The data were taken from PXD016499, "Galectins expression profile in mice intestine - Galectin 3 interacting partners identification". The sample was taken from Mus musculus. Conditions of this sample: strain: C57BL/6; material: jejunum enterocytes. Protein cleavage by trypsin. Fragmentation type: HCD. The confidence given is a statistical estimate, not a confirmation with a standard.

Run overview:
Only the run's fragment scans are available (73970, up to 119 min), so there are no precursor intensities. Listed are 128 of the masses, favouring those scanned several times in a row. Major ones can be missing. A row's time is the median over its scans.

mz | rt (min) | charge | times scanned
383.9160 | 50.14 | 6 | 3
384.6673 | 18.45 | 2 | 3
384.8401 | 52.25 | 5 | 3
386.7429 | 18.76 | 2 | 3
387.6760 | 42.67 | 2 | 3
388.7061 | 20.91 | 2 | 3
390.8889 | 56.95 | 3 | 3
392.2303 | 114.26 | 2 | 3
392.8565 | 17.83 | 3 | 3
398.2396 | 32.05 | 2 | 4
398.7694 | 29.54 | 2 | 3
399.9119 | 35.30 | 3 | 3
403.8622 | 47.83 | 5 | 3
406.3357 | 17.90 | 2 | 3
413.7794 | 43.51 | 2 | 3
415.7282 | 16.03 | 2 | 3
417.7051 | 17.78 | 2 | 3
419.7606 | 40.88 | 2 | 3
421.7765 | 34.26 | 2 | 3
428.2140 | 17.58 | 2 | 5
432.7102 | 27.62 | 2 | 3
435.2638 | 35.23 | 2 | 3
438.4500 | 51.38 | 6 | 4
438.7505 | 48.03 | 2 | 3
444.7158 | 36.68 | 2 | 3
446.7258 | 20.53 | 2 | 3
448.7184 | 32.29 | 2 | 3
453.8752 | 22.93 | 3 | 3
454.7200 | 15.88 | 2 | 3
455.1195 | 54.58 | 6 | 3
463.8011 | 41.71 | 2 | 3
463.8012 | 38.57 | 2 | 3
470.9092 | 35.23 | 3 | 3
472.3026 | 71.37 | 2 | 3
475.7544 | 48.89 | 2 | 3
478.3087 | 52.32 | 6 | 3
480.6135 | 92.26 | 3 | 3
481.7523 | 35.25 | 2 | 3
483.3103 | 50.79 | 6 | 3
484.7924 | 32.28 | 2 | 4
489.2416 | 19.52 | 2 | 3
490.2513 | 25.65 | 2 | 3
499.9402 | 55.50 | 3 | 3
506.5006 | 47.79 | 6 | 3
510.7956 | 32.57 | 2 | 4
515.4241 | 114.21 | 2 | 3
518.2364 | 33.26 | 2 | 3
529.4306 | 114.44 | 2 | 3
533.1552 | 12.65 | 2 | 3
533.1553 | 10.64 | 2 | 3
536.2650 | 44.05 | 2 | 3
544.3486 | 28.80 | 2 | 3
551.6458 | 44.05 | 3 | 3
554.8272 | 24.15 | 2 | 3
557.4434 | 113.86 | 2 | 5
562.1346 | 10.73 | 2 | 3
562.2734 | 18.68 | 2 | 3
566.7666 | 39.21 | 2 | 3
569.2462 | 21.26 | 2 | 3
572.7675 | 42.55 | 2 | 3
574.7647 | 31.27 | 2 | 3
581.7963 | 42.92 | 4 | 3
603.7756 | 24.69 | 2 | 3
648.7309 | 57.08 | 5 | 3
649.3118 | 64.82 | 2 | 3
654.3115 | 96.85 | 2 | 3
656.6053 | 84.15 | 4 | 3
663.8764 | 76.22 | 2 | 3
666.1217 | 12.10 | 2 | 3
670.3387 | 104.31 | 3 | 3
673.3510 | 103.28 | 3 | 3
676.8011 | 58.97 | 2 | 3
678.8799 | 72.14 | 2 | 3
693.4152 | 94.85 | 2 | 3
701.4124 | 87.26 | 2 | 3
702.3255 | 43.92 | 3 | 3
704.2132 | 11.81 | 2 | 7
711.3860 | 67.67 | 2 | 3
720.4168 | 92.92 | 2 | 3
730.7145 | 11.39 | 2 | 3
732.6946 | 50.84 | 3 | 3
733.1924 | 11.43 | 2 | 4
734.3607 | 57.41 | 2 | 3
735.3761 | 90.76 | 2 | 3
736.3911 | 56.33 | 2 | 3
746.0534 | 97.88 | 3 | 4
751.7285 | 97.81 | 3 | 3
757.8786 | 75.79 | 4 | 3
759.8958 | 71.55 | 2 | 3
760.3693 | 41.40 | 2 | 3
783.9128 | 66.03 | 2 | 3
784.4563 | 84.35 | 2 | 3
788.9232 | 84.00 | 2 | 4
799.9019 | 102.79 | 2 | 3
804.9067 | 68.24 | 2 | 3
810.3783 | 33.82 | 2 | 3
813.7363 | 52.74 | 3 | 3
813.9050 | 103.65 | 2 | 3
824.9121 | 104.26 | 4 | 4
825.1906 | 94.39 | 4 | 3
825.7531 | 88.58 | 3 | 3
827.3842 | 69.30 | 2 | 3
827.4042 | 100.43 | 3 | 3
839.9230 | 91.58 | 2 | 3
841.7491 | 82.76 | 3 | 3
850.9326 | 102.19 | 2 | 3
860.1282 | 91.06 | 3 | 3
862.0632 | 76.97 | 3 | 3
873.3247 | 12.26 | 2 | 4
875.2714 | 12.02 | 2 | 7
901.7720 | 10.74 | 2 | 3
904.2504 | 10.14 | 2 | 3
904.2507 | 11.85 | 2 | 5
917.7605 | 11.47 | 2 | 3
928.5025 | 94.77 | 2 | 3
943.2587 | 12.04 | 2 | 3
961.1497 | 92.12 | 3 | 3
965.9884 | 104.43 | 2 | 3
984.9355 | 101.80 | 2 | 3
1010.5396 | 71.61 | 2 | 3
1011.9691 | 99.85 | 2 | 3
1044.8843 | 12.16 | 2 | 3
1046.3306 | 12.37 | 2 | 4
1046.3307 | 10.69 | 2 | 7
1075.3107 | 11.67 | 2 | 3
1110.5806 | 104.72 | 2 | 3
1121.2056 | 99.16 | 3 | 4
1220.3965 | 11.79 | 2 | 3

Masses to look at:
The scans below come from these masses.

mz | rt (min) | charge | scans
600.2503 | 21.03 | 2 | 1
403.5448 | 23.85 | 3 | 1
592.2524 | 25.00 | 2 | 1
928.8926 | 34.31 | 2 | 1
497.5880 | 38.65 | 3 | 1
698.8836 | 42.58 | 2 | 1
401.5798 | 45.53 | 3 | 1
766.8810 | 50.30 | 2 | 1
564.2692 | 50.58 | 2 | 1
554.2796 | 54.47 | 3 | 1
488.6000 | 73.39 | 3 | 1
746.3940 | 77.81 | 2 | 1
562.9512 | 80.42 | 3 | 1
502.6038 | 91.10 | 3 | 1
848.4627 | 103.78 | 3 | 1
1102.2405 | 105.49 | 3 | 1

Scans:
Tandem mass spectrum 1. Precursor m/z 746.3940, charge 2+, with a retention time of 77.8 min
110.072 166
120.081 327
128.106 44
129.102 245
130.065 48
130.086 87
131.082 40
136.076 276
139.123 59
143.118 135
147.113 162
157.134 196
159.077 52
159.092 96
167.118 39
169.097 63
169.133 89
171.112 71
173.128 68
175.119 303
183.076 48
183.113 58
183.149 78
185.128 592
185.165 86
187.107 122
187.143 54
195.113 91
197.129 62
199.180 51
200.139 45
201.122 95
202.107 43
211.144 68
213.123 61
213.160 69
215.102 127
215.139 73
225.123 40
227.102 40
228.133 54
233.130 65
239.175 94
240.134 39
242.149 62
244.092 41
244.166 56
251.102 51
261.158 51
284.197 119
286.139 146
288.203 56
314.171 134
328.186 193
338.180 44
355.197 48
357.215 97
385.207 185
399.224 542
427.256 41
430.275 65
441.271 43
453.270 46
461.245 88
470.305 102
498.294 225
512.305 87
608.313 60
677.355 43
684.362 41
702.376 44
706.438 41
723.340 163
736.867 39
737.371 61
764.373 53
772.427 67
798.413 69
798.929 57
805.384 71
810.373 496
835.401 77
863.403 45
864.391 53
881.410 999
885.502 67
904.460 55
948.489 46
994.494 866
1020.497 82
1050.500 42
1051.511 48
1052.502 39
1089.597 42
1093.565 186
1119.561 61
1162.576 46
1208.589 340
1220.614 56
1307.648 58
Peptide candidates:
  LAVDVIASS[Formyl]FGQTR (prob. 90%)
Fragment ions:
* 881.410 = y8
* 994.494 = y9
* 185.128 = b2
* 399.224 = b4
* 810.373 = y7
* 1208.589 = y11
* 120.081 = immonium F
* 175.119 = y1
* 498.294 = b5
* 157.134 = a2
* 328.186 = internal-DVI
* 1093.565 = y10
* 385.207 = internal-AVDV
* 723.340 = y6
* 286.139 = internal-AVD
* 143.118 = internal-AV-28
* 314.171 = internal-VDV
* 215.102 = internal-VD
* 187.107 = internal-VD-28
* 284.197 = b3
* 461.245 = y4
* 185.165 = internal-VI-28
* 171.112 = internal-AV
* 213.160 = internal-VI
* 608.313 = y5
* 1307.648 = y12
* 864.391 = y8-17
* 159.077 = internal-AS
* 863.403 = y8-18
* 427.256 = internal-VDVI
* 131.082 = internal-AS-28
* 167.118 = b2-18

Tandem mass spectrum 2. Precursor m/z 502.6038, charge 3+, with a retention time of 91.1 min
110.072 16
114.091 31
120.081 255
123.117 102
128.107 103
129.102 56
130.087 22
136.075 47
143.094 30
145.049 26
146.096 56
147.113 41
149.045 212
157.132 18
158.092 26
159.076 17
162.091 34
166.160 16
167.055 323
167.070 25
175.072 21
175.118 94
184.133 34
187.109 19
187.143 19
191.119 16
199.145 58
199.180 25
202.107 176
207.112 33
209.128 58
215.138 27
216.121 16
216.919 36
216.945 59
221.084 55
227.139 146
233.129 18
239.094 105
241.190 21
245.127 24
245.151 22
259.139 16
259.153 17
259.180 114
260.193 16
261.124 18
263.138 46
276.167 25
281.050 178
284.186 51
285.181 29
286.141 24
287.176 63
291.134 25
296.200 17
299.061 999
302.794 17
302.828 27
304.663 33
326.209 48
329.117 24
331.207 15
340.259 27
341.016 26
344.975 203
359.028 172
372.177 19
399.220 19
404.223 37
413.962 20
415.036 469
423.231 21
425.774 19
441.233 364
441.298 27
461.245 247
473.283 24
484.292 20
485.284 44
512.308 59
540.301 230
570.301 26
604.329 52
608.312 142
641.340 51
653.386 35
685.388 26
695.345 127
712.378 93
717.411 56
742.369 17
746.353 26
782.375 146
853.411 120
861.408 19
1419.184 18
Relative to scan 1, the neutral mass is about 14.02 Da heavier. The peaks in common include that scan's y1, y4 and y5.
Peptide candidates:
  [Acetyl]-LAVDVIASSFGQTR (prob. 90%)
Fragment ions:
* 441.233 = b4
* 120.081 = immonium F
* 461.245 = y4
* 540.301 = b5
* 227.139 = b2
* 782.375 = y7
* 608.312 = y5
* 695.345 = y6
* 853.411 = y8
* 128.107 = a1
* 175.118 = y1
* 512.308 = a5
* 199.145 = a2
* 209.128 = b2-18
* 326.209 = b3
* 404.223 = y3
* 653.386 = b6
* 304.663 = y5(2+)
* 158.092 = y1-17
* 276.167 = y2
* 286.141 = internal-AVD
* 399.220 = internal-DVIA
* 259.139 = y2-17

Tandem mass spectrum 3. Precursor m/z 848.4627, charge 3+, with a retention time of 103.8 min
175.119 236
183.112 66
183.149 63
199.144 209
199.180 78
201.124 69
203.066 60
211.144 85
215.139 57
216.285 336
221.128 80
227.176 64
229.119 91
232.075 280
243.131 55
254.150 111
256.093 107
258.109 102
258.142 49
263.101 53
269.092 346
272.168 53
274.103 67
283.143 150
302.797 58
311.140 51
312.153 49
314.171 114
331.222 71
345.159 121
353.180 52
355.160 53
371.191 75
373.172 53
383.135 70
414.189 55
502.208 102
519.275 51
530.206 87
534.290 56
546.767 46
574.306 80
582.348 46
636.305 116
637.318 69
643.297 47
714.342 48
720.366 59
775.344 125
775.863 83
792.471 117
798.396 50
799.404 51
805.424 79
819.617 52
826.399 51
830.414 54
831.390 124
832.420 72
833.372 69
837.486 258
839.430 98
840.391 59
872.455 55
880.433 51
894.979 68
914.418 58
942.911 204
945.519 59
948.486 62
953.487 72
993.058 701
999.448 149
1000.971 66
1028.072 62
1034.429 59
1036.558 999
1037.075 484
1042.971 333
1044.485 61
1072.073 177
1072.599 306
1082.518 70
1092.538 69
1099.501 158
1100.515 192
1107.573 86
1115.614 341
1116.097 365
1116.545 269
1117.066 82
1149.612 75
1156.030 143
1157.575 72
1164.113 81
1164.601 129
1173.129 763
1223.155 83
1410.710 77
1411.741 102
Peptide candidates:
  VVDSASPVDLLLLELYLENERR (prob. 90%)
Fragment ions:
* 1036.558 = y17(2+)
* 1173.129 = y20(2+)
* 993.058 = y16(2+)
* 1115.614 = y19(2+)
* 837.486 = y13(2+)
* 175.119 = y1
* 199.144 = b2
* 1072.073 = y18(2+)
* 1164.601 = y20-17(2+)
* 314.171 = b3
* 256.093 = internal-DSA-18
* 1164.113 = y20-18(2+)
* 574.306 = y4
* 331.222 = y2
* 894.979 = y14(2+)
* 274.103 = internal-DSA
* 1028.072 = y17-17(2+)
* 373.172 = internal-VDSA
* 799.404 = y6-17

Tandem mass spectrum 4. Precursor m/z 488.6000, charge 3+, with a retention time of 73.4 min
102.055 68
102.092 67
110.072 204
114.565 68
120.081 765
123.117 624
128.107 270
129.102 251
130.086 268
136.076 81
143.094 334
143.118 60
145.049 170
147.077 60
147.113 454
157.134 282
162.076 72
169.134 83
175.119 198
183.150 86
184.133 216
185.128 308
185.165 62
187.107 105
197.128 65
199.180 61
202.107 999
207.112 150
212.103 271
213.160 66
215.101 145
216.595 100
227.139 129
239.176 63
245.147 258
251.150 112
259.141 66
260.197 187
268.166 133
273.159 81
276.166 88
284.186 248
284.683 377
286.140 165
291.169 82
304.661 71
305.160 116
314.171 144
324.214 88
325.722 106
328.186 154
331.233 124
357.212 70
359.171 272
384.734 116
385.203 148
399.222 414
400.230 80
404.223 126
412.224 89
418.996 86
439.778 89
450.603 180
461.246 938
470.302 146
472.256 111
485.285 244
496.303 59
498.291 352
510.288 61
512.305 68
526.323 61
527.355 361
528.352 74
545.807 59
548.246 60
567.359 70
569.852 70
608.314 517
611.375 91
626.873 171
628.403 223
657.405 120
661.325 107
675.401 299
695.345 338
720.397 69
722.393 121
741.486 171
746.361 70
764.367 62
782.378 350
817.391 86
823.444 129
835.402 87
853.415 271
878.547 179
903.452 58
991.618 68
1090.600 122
Compared with scan 1, the neutral mass is about 28.00 Da lighter. Recurring here: that scan's b2, b4, b5, y1, y4 and y5. Moved by the same mass: scan 1's y6 to 695.345, y7 to 782.378, y8 to 853.415.
Peptide candidates:
  LAVDVIASSFGQTR (prob. 99%)
Fragment ions:
* 461.246 = y4
* 120.081 = immonium F
* 608.314 = y5
* 399.222 = b4
* 498.291 = b5
* 782.378 = y7
* 695.345 = y6
* 185.128 = b2
* 157.134 = a2
* 853.415 = y8
* 175.119 = y1
* 286.140 = internal-AVD
* 328.186 = internal-DVI
* 314.171 = internal-VDV
* 404.223 = y3
* 611.375 = b6
* 276.166 = y2
* 835.402 = y8-18
* 304.661 = y5(2+)
* 259.141 = y2-17
* 764.367 = y7-18
Further peaks fit a co-eluting peptide: IPNFLHLTPVAIK [z=3] - y1 147.113, y2 260.197, y3 331.233, b4 472.256, y5 527.355, y6 628.403, b6 722.393, y7 741.486, y8 878.547

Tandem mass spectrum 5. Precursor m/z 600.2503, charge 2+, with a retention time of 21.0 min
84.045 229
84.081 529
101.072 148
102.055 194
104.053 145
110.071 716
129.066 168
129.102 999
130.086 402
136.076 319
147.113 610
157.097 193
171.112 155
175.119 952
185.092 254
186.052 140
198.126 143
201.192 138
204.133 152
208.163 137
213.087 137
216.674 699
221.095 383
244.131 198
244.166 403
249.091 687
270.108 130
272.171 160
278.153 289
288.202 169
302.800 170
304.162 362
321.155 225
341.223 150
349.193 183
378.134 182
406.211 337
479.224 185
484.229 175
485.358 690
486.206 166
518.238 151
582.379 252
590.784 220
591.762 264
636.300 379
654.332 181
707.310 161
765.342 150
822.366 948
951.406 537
Peptide candidates:
  M[Oxidation]TEGETEGAMK (prob. 99%)
Fragment ions:
* 129.102 = y1-18
* 822.366 = y8
* 249.091 = b2
* 147.113 = y1
* 951.406 = y9
* 84.081 = immonium K-17
* 130.086 = y1-17
* 221.095 = a2
* 636.300 = y6
* 406.211 = y4
* 278.153 = y2
* 185.092 = b2-64
* 84.045 = immonium E-18
* 102.055 = immonium E
* 349.193 = y3
* 378.134 = b3
* 765.342 = y7
* 104.053 = immonium M

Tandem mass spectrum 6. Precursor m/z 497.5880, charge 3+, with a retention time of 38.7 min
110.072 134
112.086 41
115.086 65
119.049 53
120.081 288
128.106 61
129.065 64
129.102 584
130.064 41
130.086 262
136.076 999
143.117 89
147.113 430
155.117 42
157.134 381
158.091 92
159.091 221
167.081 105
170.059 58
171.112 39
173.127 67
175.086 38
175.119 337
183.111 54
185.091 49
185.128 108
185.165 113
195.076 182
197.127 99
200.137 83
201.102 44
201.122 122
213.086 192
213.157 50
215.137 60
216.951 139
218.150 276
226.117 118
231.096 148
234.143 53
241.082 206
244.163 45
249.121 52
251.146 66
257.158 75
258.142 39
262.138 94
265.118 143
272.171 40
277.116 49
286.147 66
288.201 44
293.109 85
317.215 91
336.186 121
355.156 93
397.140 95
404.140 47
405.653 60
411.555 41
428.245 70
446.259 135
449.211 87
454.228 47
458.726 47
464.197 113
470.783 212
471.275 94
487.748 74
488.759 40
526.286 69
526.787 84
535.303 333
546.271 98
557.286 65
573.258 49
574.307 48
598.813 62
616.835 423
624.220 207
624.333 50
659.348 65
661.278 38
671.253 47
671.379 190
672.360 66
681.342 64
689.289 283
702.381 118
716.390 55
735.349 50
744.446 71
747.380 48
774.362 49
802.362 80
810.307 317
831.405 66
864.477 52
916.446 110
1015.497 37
Peptide candidates:
  EEYERLPQEVAK (prob. 99%)
Fragment ions:
* 136.076 = immonium Y
* 129.102 = y1-18
* 147.113 = y1
* 616.835 = y10(2+)
* 535.303 = y9(2+)
* 689.289 = b5-18
* 218.150 = y2
* 130.086 = y1-17
* 470.783 = y8(2+)
* 241.082 = b2-18
* 671.379 = y6
* 231.096 = a2
* 446.259 = y4
* 201.122 = y2-17
* 336.186 = y6(2+)
* 317.215 = y3
* 449.211 = internal-YER
* 526.787 = y9-17(2+)
* 200.137 = y2-18
* 428.245 = y4-18
* 672.360 = y11-18(2+)
* 557.286 = y5-17
* 454.228 = internal-PQEV
* 404.140 = b3-18
* 112.086 = immonium R-17

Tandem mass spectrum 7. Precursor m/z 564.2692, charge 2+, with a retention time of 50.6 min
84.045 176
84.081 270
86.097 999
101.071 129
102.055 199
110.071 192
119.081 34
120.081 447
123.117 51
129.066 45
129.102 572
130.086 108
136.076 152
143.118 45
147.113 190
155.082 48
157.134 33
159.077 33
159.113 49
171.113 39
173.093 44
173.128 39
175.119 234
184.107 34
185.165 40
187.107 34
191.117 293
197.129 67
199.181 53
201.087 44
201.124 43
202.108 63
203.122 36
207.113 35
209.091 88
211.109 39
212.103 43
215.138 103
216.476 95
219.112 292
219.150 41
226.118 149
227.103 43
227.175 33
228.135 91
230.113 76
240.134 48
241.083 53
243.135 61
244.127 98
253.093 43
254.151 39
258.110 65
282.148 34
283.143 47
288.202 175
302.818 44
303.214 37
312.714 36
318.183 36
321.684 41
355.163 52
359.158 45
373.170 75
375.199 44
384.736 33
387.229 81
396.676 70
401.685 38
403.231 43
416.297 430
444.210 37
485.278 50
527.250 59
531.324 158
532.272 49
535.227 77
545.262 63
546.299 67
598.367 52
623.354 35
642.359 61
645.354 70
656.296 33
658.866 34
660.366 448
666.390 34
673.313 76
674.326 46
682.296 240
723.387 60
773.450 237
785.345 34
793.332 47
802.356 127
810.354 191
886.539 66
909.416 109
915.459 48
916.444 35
Peptide candidates:
  AFVQFC[Carbamidomethyl]AER (prob. 99%)
Fragment ions:
* 120.081 = immonium F
* 191.117 = a2
* 219.112 = b2
* 682.296 = y5
* 175.119 = y1
* 102.055 = immonium E
* 810.354 = y6
* 84.045 = immonium E-18
* 101.071 = immonium Q
* 909.416 = y7
* 535.227 = y4
* 396.676 = y6-18(2+)
* 793.332 = y6-17
* 375.199 = y3
* 318.183 = b3
Further peaks fit a co-eluting peptide: DKEATQELIEDLRK [z=3] - y1 147.113, b2 244.127, y2 303.214, b3 373.170, y3 416.297, b4 444.210, y4 531.324, y5 660.366, b6 673.313, y6 773.450, b7 802.356, y7 886.539

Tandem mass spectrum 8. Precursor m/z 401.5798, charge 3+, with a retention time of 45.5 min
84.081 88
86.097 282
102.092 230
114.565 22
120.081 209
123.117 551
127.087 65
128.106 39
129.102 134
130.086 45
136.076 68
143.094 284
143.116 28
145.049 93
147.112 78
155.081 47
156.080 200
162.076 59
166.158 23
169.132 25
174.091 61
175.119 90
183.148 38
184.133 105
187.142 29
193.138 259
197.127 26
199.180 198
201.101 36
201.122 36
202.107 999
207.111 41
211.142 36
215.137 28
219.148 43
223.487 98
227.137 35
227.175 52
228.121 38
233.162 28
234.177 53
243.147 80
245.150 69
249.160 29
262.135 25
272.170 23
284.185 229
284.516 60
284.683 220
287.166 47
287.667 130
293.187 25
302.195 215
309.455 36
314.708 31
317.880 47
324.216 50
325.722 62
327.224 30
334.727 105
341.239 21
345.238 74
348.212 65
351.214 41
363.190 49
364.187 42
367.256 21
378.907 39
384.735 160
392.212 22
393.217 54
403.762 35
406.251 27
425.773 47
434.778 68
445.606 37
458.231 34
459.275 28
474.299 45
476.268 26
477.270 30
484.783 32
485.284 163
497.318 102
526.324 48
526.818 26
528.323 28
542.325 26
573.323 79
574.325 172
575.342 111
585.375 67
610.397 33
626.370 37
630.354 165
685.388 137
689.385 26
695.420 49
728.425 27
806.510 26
Peptide candidates:
  GPLEPVLPKPR (prob. 90%)
Fragment ions:
* 86.097 = immonium L/I
* 497.318 = y4
* 175.119 = y1
* 84.081 = immonium K-17
* 127.087 = a2
* 155.081 = b2
* 403.762 = y7(2+)
* 610.397 = y5
* 249.160 = y4(2+)
* 459.275 = y8-18(2+)
* 806.510 = y7
* 272.170 = y2

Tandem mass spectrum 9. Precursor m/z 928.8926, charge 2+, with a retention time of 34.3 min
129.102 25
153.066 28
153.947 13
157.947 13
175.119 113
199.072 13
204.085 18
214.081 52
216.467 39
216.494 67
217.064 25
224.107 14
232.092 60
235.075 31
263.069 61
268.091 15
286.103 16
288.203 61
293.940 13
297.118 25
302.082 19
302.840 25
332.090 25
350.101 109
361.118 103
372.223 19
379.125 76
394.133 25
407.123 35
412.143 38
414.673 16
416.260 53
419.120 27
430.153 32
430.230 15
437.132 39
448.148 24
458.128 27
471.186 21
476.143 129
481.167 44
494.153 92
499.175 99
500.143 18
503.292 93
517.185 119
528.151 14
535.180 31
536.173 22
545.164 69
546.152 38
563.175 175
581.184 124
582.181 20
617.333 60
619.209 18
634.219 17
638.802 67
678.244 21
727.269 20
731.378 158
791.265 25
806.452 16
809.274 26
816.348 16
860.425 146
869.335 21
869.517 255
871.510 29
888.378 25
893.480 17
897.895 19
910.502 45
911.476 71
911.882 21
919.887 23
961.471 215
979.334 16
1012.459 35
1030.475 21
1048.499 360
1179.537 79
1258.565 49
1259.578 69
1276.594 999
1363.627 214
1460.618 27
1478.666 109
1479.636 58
Peptide candidates:
  SGSM[Oxidation]DSPMSTENNSQLR (prob. 99%)
Fragment ions:
* 1276.594 = y11
* 1048.499 = y9
* 961.471 = y8
* 1363.627 = y12
* 563.175 = b6-18
* 731.378 = y6
* 860.425 = y7
* 476.143 = b5-18
* 581.184 = b6
* 517.185 = b6-64
* 175.119 = y1
* 1478.666 = y13
* 350.101 = internal-SM[Oxidation]D
* 361.118 = b4-18
* 503.292 = y4
* 494.153 = b5
* 1179.537 = y10
* 379.125 = b4
* 1259.578 = y11-17
* 638.802 = y11(2+)
* 288.203 = y2
* 263.069 = internal-M[Oxidation]D
* 232.092 = b3
* 617.333 = y5
* 416.260 = y3
* 214.081 = b3-18
* 1258.565 = y11-18
* 437.132 = internal-SM[Oxidation]DS
* 407.123 = internal-GSM[Oxidation]D
* 430.153 = b5-64
* 235.075 = internal-SM[Oxidation]
* 1460.618 = y13-18
* 809.274 = b8
* 332.090 = internal-SM[Oxidation]D-18
* 217.064 = internal-SM[Oxidation]-18
* 791.265 = b8-18
* 919.887 = p-18(2+)
* 1030.475 = y9-18
* 678.244 = b7
* 979.334 = b10-18

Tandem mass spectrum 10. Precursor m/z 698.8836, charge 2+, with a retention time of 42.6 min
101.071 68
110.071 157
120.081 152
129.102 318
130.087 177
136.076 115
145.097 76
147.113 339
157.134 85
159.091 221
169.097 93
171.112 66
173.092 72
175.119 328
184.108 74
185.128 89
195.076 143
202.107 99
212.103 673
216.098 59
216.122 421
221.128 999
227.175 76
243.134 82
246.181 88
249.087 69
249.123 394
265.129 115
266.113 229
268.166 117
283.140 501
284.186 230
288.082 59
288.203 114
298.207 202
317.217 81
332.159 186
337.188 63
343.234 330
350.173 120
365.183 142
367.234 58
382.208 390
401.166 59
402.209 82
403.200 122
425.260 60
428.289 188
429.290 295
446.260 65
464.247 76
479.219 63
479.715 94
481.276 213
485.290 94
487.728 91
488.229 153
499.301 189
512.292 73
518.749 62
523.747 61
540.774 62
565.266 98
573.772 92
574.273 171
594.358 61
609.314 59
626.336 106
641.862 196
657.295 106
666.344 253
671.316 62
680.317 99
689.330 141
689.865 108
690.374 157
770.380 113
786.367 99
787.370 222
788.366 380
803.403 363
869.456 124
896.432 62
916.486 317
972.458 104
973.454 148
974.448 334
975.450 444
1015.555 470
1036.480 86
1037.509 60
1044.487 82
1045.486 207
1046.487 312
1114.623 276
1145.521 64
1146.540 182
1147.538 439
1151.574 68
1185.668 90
Peptide candidates:
  NPAVVLHGYEAVK (prob. 99%)
Fragment ions:
* 212.103 = b2
* 283.140 = b3
* 1015.555 = y9
* 382.208 = b4
* 803.403 = y7
* 147.113 = y1
* 129.102 = y1-18
* 916.486 = y8
* 1114.623 = y10
* 666.344 = y6
* 266.113 = b3-17
* 481.276 = b5
* 641.862 = y12(2+)
* 130.087 = y1-17
* 690.374 = p-17(2+)
* 110.071 = immonium H
* 195.076 = b2-17
* 365.183 = b4-17
* 268.166 = internal-PAV
* 265.129 = b3-18
* 136.076 = immonium Y
* 1185.668 = y11
* 246.181 = y2
* 402.209 = y7(2+)
* 317.217 = y3
* 464.247 = b5-17
* 184.108 = a2
* 1151.574 = b11
* 446.260 = y4
* 540.774 = b10(2+)
* 594.358 = b6
* 367.234 = internal-PAVV

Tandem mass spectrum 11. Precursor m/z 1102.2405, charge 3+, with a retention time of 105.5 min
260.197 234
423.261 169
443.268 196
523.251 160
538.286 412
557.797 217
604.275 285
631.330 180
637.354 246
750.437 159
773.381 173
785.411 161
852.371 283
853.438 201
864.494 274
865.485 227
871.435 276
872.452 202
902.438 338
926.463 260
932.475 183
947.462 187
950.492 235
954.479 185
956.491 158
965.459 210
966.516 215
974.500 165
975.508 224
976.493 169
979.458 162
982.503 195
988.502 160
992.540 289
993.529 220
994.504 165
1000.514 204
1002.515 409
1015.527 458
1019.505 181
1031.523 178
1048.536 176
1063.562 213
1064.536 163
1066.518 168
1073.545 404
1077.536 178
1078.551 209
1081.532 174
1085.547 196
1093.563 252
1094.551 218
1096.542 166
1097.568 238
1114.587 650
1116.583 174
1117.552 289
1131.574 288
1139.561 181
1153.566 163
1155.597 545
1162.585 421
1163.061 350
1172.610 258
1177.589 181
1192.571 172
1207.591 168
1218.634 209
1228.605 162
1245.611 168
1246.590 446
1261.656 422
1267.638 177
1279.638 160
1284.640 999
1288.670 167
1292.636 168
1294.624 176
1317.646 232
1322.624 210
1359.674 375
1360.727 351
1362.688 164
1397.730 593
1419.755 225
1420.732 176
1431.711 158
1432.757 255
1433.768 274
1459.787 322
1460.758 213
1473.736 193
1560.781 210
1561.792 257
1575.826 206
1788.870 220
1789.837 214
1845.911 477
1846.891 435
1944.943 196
Peptide candidates:
  NKSPFQEAIVFVVGGGNYIEYQNLVDYIK (prob. 90%)
Fragment ions:
* 1284.640 = y10
* 1114.587 = b10
* 1397.730 = y11
* 1155.597 = y9
* 1845.911 = y16
* 1015.527 = b9
* 1261.656 = b11
* 538.286 = y4
* 1002.515 = b19-17(2+)
* 1360.727 = b12
* 902.438 = b8
* 1459.787 = b13
* 992.540 = y8
* 864.494 = y7
* 1561.792 = y12 isotope
* 637.354 = y5
* 1097.568 = b10-17
* 260.197 = y2
* 975.508 = y8-17
* 1788.870 = y15
* 557.797 = b10(2+)
* 1560.781 = y12
* 1944.943 = y17
* 954.479 = b18(2+)
* 631.330 = b11(2+)
* 1267.638 = y10-17
* 423.261 = y3
* 1096.542 = p-17(3+)
* 750.437 = y6

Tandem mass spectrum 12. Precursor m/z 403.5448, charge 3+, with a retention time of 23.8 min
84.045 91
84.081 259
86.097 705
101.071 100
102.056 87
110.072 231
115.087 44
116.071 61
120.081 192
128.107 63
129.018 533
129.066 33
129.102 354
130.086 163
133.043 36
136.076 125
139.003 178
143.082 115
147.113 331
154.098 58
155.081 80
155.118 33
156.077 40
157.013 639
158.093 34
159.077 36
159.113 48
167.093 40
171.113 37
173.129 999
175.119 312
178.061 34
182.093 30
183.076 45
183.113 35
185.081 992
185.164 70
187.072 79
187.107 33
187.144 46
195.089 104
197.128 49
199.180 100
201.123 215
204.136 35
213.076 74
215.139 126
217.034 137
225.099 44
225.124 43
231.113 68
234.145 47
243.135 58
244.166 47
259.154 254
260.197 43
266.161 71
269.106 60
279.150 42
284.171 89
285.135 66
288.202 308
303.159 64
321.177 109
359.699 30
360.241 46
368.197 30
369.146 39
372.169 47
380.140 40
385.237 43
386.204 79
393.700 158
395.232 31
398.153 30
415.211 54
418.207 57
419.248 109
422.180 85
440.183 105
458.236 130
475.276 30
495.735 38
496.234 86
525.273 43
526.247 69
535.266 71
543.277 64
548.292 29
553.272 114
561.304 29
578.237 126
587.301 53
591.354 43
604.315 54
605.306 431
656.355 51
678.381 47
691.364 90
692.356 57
Peptide candidates:
  GHSSALLQMHK (prob. 99%)
Fragment ions:
* 185.081 = b4(2+)
* 86.097 = immonium L/I
* 129.102 = y1-18
* 147.113 = y1
* 84.081 = immonium K-17
* 110.072 = immonium H
* 130.086 = y1-17
* 553.272 = b6
* 440.183 = b5
* 195.089 = b2
* 101.071 = immonium Q
* 84.045 = immonium Q-17
* 284.171 = y2
* 422.180 = b5-18
* 266.161 = y2-18
* 535.266 = b6-18
* 526.247 = y4-17
* 543.277 = y4
* 415.211 = y3
* 656.355 = y5
* 167.093 = a2
* 369.146 = b4

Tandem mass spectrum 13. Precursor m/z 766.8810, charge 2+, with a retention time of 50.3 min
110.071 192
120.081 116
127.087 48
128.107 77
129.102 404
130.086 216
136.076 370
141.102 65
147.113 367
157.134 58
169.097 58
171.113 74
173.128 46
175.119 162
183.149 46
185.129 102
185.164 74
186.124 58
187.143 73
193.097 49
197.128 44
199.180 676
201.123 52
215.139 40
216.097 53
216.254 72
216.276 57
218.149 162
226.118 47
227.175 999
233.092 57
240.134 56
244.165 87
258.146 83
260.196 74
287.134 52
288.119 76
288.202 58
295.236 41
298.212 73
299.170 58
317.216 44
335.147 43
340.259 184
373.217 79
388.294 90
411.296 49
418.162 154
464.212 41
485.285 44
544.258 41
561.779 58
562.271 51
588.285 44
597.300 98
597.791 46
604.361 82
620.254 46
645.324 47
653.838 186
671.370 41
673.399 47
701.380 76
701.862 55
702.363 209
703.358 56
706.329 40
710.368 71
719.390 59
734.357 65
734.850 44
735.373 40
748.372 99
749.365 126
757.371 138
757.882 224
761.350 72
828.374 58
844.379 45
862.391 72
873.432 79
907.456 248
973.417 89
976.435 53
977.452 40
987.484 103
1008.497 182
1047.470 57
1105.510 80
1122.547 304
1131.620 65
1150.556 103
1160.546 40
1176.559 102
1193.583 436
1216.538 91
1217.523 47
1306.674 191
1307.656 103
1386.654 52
Peptide candidates: unidentified

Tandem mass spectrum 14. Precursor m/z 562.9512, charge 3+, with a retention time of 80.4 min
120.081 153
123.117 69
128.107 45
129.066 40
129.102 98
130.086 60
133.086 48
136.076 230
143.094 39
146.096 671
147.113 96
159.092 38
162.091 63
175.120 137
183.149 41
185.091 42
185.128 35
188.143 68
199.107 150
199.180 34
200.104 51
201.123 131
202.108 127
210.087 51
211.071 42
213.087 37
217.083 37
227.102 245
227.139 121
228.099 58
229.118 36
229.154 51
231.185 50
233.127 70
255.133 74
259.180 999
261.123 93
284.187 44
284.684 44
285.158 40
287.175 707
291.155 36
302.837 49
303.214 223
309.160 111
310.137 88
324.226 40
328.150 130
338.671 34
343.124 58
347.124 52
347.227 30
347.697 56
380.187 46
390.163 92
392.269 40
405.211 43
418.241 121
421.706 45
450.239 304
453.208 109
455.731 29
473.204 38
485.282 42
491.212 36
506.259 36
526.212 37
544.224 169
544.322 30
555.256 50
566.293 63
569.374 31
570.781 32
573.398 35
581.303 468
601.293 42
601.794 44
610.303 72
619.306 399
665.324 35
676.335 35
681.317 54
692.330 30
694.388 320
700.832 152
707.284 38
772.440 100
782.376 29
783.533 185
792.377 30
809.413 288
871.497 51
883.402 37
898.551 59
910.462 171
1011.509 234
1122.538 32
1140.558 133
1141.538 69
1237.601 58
Peptide candidates:
  [Delta:H(2)C(2)]-IFYPETTDIYDRK (prob. 85%)
Fragment ions:
* 259.180 = a2
* 287.175 = b2
* 581.303 = y4
* 619.306 = y10(2+)
* 694.388 = y5
* 450.239 = b3
* 809.413 = y6
* 227.102 = internal-PE
* 1011.509 = y8
* 136.076 = immonium Y
* 303.214 = y2
* 910.462 = y7
* 544.224 = internal-PETTD
* 120.081 = immonium F
* 700.832 = y11(2+)
* 199.107 = internal-PE-28
* 1140.558 = y9
* 201.123 = internal-DI-28
* 328.150 = internal-PET
* 418.241 = y3
* 129.102 = y1-18
* 147.113 = y1
* 261.123 = internal-YP
* 390.163 = internal-YPE
* 310.137 = internal-PET-18
* 610.303 = y10-18(2+)
* 233.127 = internal-YP-28
* 130.086 = y1-17
* 1237.601 = y10
* 347.697 = y5(2+)
* 405.211 = y6(2+)
* 217.083 = internal-TD
* 229.118 = internal-DI
* 506.259 = y8(2+)
* 491.212 = internal-YPET
* 291.155 = y4(2+)
* 676.335 = b5
* 570.781 = y9(2+)
* 1122.538 = y9-18
* 692.330 = y11-17(2+)
* 455.731 = y7(2+)

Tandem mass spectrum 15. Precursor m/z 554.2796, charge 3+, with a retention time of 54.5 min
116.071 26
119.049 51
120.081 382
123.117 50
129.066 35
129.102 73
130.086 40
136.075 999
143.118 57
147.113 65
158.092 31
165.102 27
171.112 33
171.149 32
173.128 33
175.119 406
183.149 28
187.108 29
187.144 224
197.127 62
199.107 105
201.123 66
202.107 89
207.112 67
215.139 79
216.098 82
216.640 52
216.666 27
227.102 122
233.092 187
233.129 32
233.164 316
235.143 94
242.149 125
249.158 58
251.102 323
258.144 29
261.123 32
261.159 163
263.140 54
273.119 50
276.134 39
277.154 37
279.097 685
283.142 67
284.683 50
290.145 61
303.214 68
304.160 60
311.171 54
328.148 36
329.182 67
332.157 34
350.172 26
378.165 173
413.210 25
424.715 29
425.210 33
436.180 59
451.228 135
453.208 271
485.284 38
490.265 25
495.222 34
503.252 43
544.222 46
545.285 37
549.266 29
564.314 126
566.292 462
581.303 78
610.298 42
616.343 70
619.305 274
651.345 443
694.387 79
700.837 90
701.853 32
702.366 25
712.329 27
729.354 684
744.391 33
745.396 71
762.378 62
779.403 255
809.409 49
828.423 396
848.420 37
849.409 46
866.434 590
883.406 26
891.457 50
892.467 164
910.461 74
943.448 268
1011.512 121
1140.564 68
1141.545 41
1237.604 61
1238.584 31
Relative to scan 14, this peptide measures about 26.01 Da lighter. Shared peaks include that scan's y4, y5, y6, y7, y8, y10, y10(2+) and y11(2+). Moved by the same mass: that scan's b2 to 261.159.
Peptide candidates:
  IFYPETTDIYDRK (prob. 99%)
Fragment ions:
* 136.075 = immonium Y
* 120.081 = immonium F
* 233.164 = a2
* 619.305 = y10(2+)
* 261.159 = b2
* 1011.512 = y8
* 700.837 = y11(2+)
* 694.387 = y5
* 581.303 = y4
* 910.461 = y7
* 129.102 = y1-18
* 303.214 = y2
* 147.113 = y1
* 1237.604 = y10
* 809.409 = y6
* 544.222 = internal-PETTD
* 610.298 = y10-18(2+)
* 130.086 = y1-17
* 328.148 = internal-PET
Further peaks fit a co-eluting peptide: AGLSQSLFER [z=2] - b2 129.066, y1 175.119, b3 242.149, y2 304.160, b4 329.182, y3 451.228, y4 564.314, y5 651.345, y6 779.403, y7 866.434

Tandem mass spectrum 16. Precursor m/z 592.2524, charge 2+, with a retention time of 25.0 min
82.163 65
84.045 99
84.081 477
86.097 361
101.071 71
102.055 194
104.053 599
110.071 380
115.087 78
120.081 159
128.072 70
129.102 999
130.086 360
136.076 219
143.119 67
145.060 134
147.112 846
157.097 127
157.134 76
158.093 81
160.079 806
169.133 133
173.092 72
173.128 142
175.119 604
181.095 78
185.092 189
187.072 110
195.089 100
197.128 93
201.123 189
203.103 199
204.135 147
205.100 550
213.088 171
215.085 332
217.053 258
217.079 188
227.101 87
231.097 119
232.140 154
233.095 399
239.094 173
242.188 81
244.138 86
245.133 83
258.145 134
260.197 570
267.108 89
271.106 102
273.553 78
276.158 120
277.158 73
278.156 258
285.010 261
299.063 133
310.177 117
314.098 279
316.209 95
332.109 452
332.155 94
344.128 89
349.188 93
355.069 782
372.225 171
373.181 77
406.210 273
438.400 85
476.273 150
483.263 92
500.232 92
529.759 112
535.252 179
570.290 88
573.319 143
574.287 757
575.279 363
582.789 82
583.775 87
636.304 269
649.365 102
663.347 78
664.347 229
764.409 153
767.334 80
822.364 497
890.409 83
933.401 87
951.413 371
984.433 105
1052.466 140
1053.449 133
Against scan 5, this peptide measures about 16.00 Da lighter. The peaks in common include scan 5's y1, y2, y3, y4, y6, y8 and y9. Moved by the same mass: scan 5's b2 to 233.095.
Peptide candidates:
  MTEGETEGAMK (prob. 99%)
Fragment ions:
* 129.102 = y1-18
* 147.112 = y1
* 104.053 = immonium M
* 205.100 = a2
* 822.364 = y8
* 84.081 = immonium K-17
* 233.095 = b2
* 951.413 = y9
* 130.086 = y1-17
* 215.085 = b2-18
* 406.210 = y4
* 636.304 = y6
* 278.156 = y2
* 102.055 = immonium E
* 535.252 = y5
* 1052.466 = y10
* 84.045 = immonium E-18
* 349.188 = y3
* 344.128 = b3-18
* 933.401 = y9-18

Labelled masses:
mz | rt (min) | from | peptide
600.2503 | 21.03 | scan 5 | M[Oxidation]TEGETEGAMK
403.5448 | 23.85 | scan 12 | GHSSALLQMHK
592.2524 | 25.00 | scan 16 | MTEGETEGAMK
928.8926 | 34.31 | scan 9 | SGSM[Oxidation]DSPMSTENNSQLR
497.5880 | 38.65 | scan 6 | EEYERLPQEVAK
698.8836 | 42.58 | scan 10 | NPAVVLHGYEAVK
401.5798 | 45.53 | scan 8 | GPLEPVLPKPR
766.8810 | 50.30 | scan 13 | unassigned
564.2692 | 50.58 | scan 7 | AFVQFC[Carbamidomethyl]AER
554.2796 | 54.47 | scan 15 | IFYPETTDIYDRK
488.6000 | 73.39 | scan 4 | LAVDVIASSFGQTR
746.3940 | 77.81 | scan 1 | LAVDVIASS[Formyl]FGQTR
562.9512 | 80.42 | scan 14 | [Delta:H(2)C(2)]-IFYPETTDIYDRK
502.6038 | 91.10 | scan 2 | [Acetyl]-LAVDVIASSFGQTR
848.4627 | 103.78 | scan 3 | VVDSASPVDLLLLELYLENERR
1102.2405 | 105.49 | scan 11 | NKSPFQEAIVFVVGGGNYIEYQNLVDYIK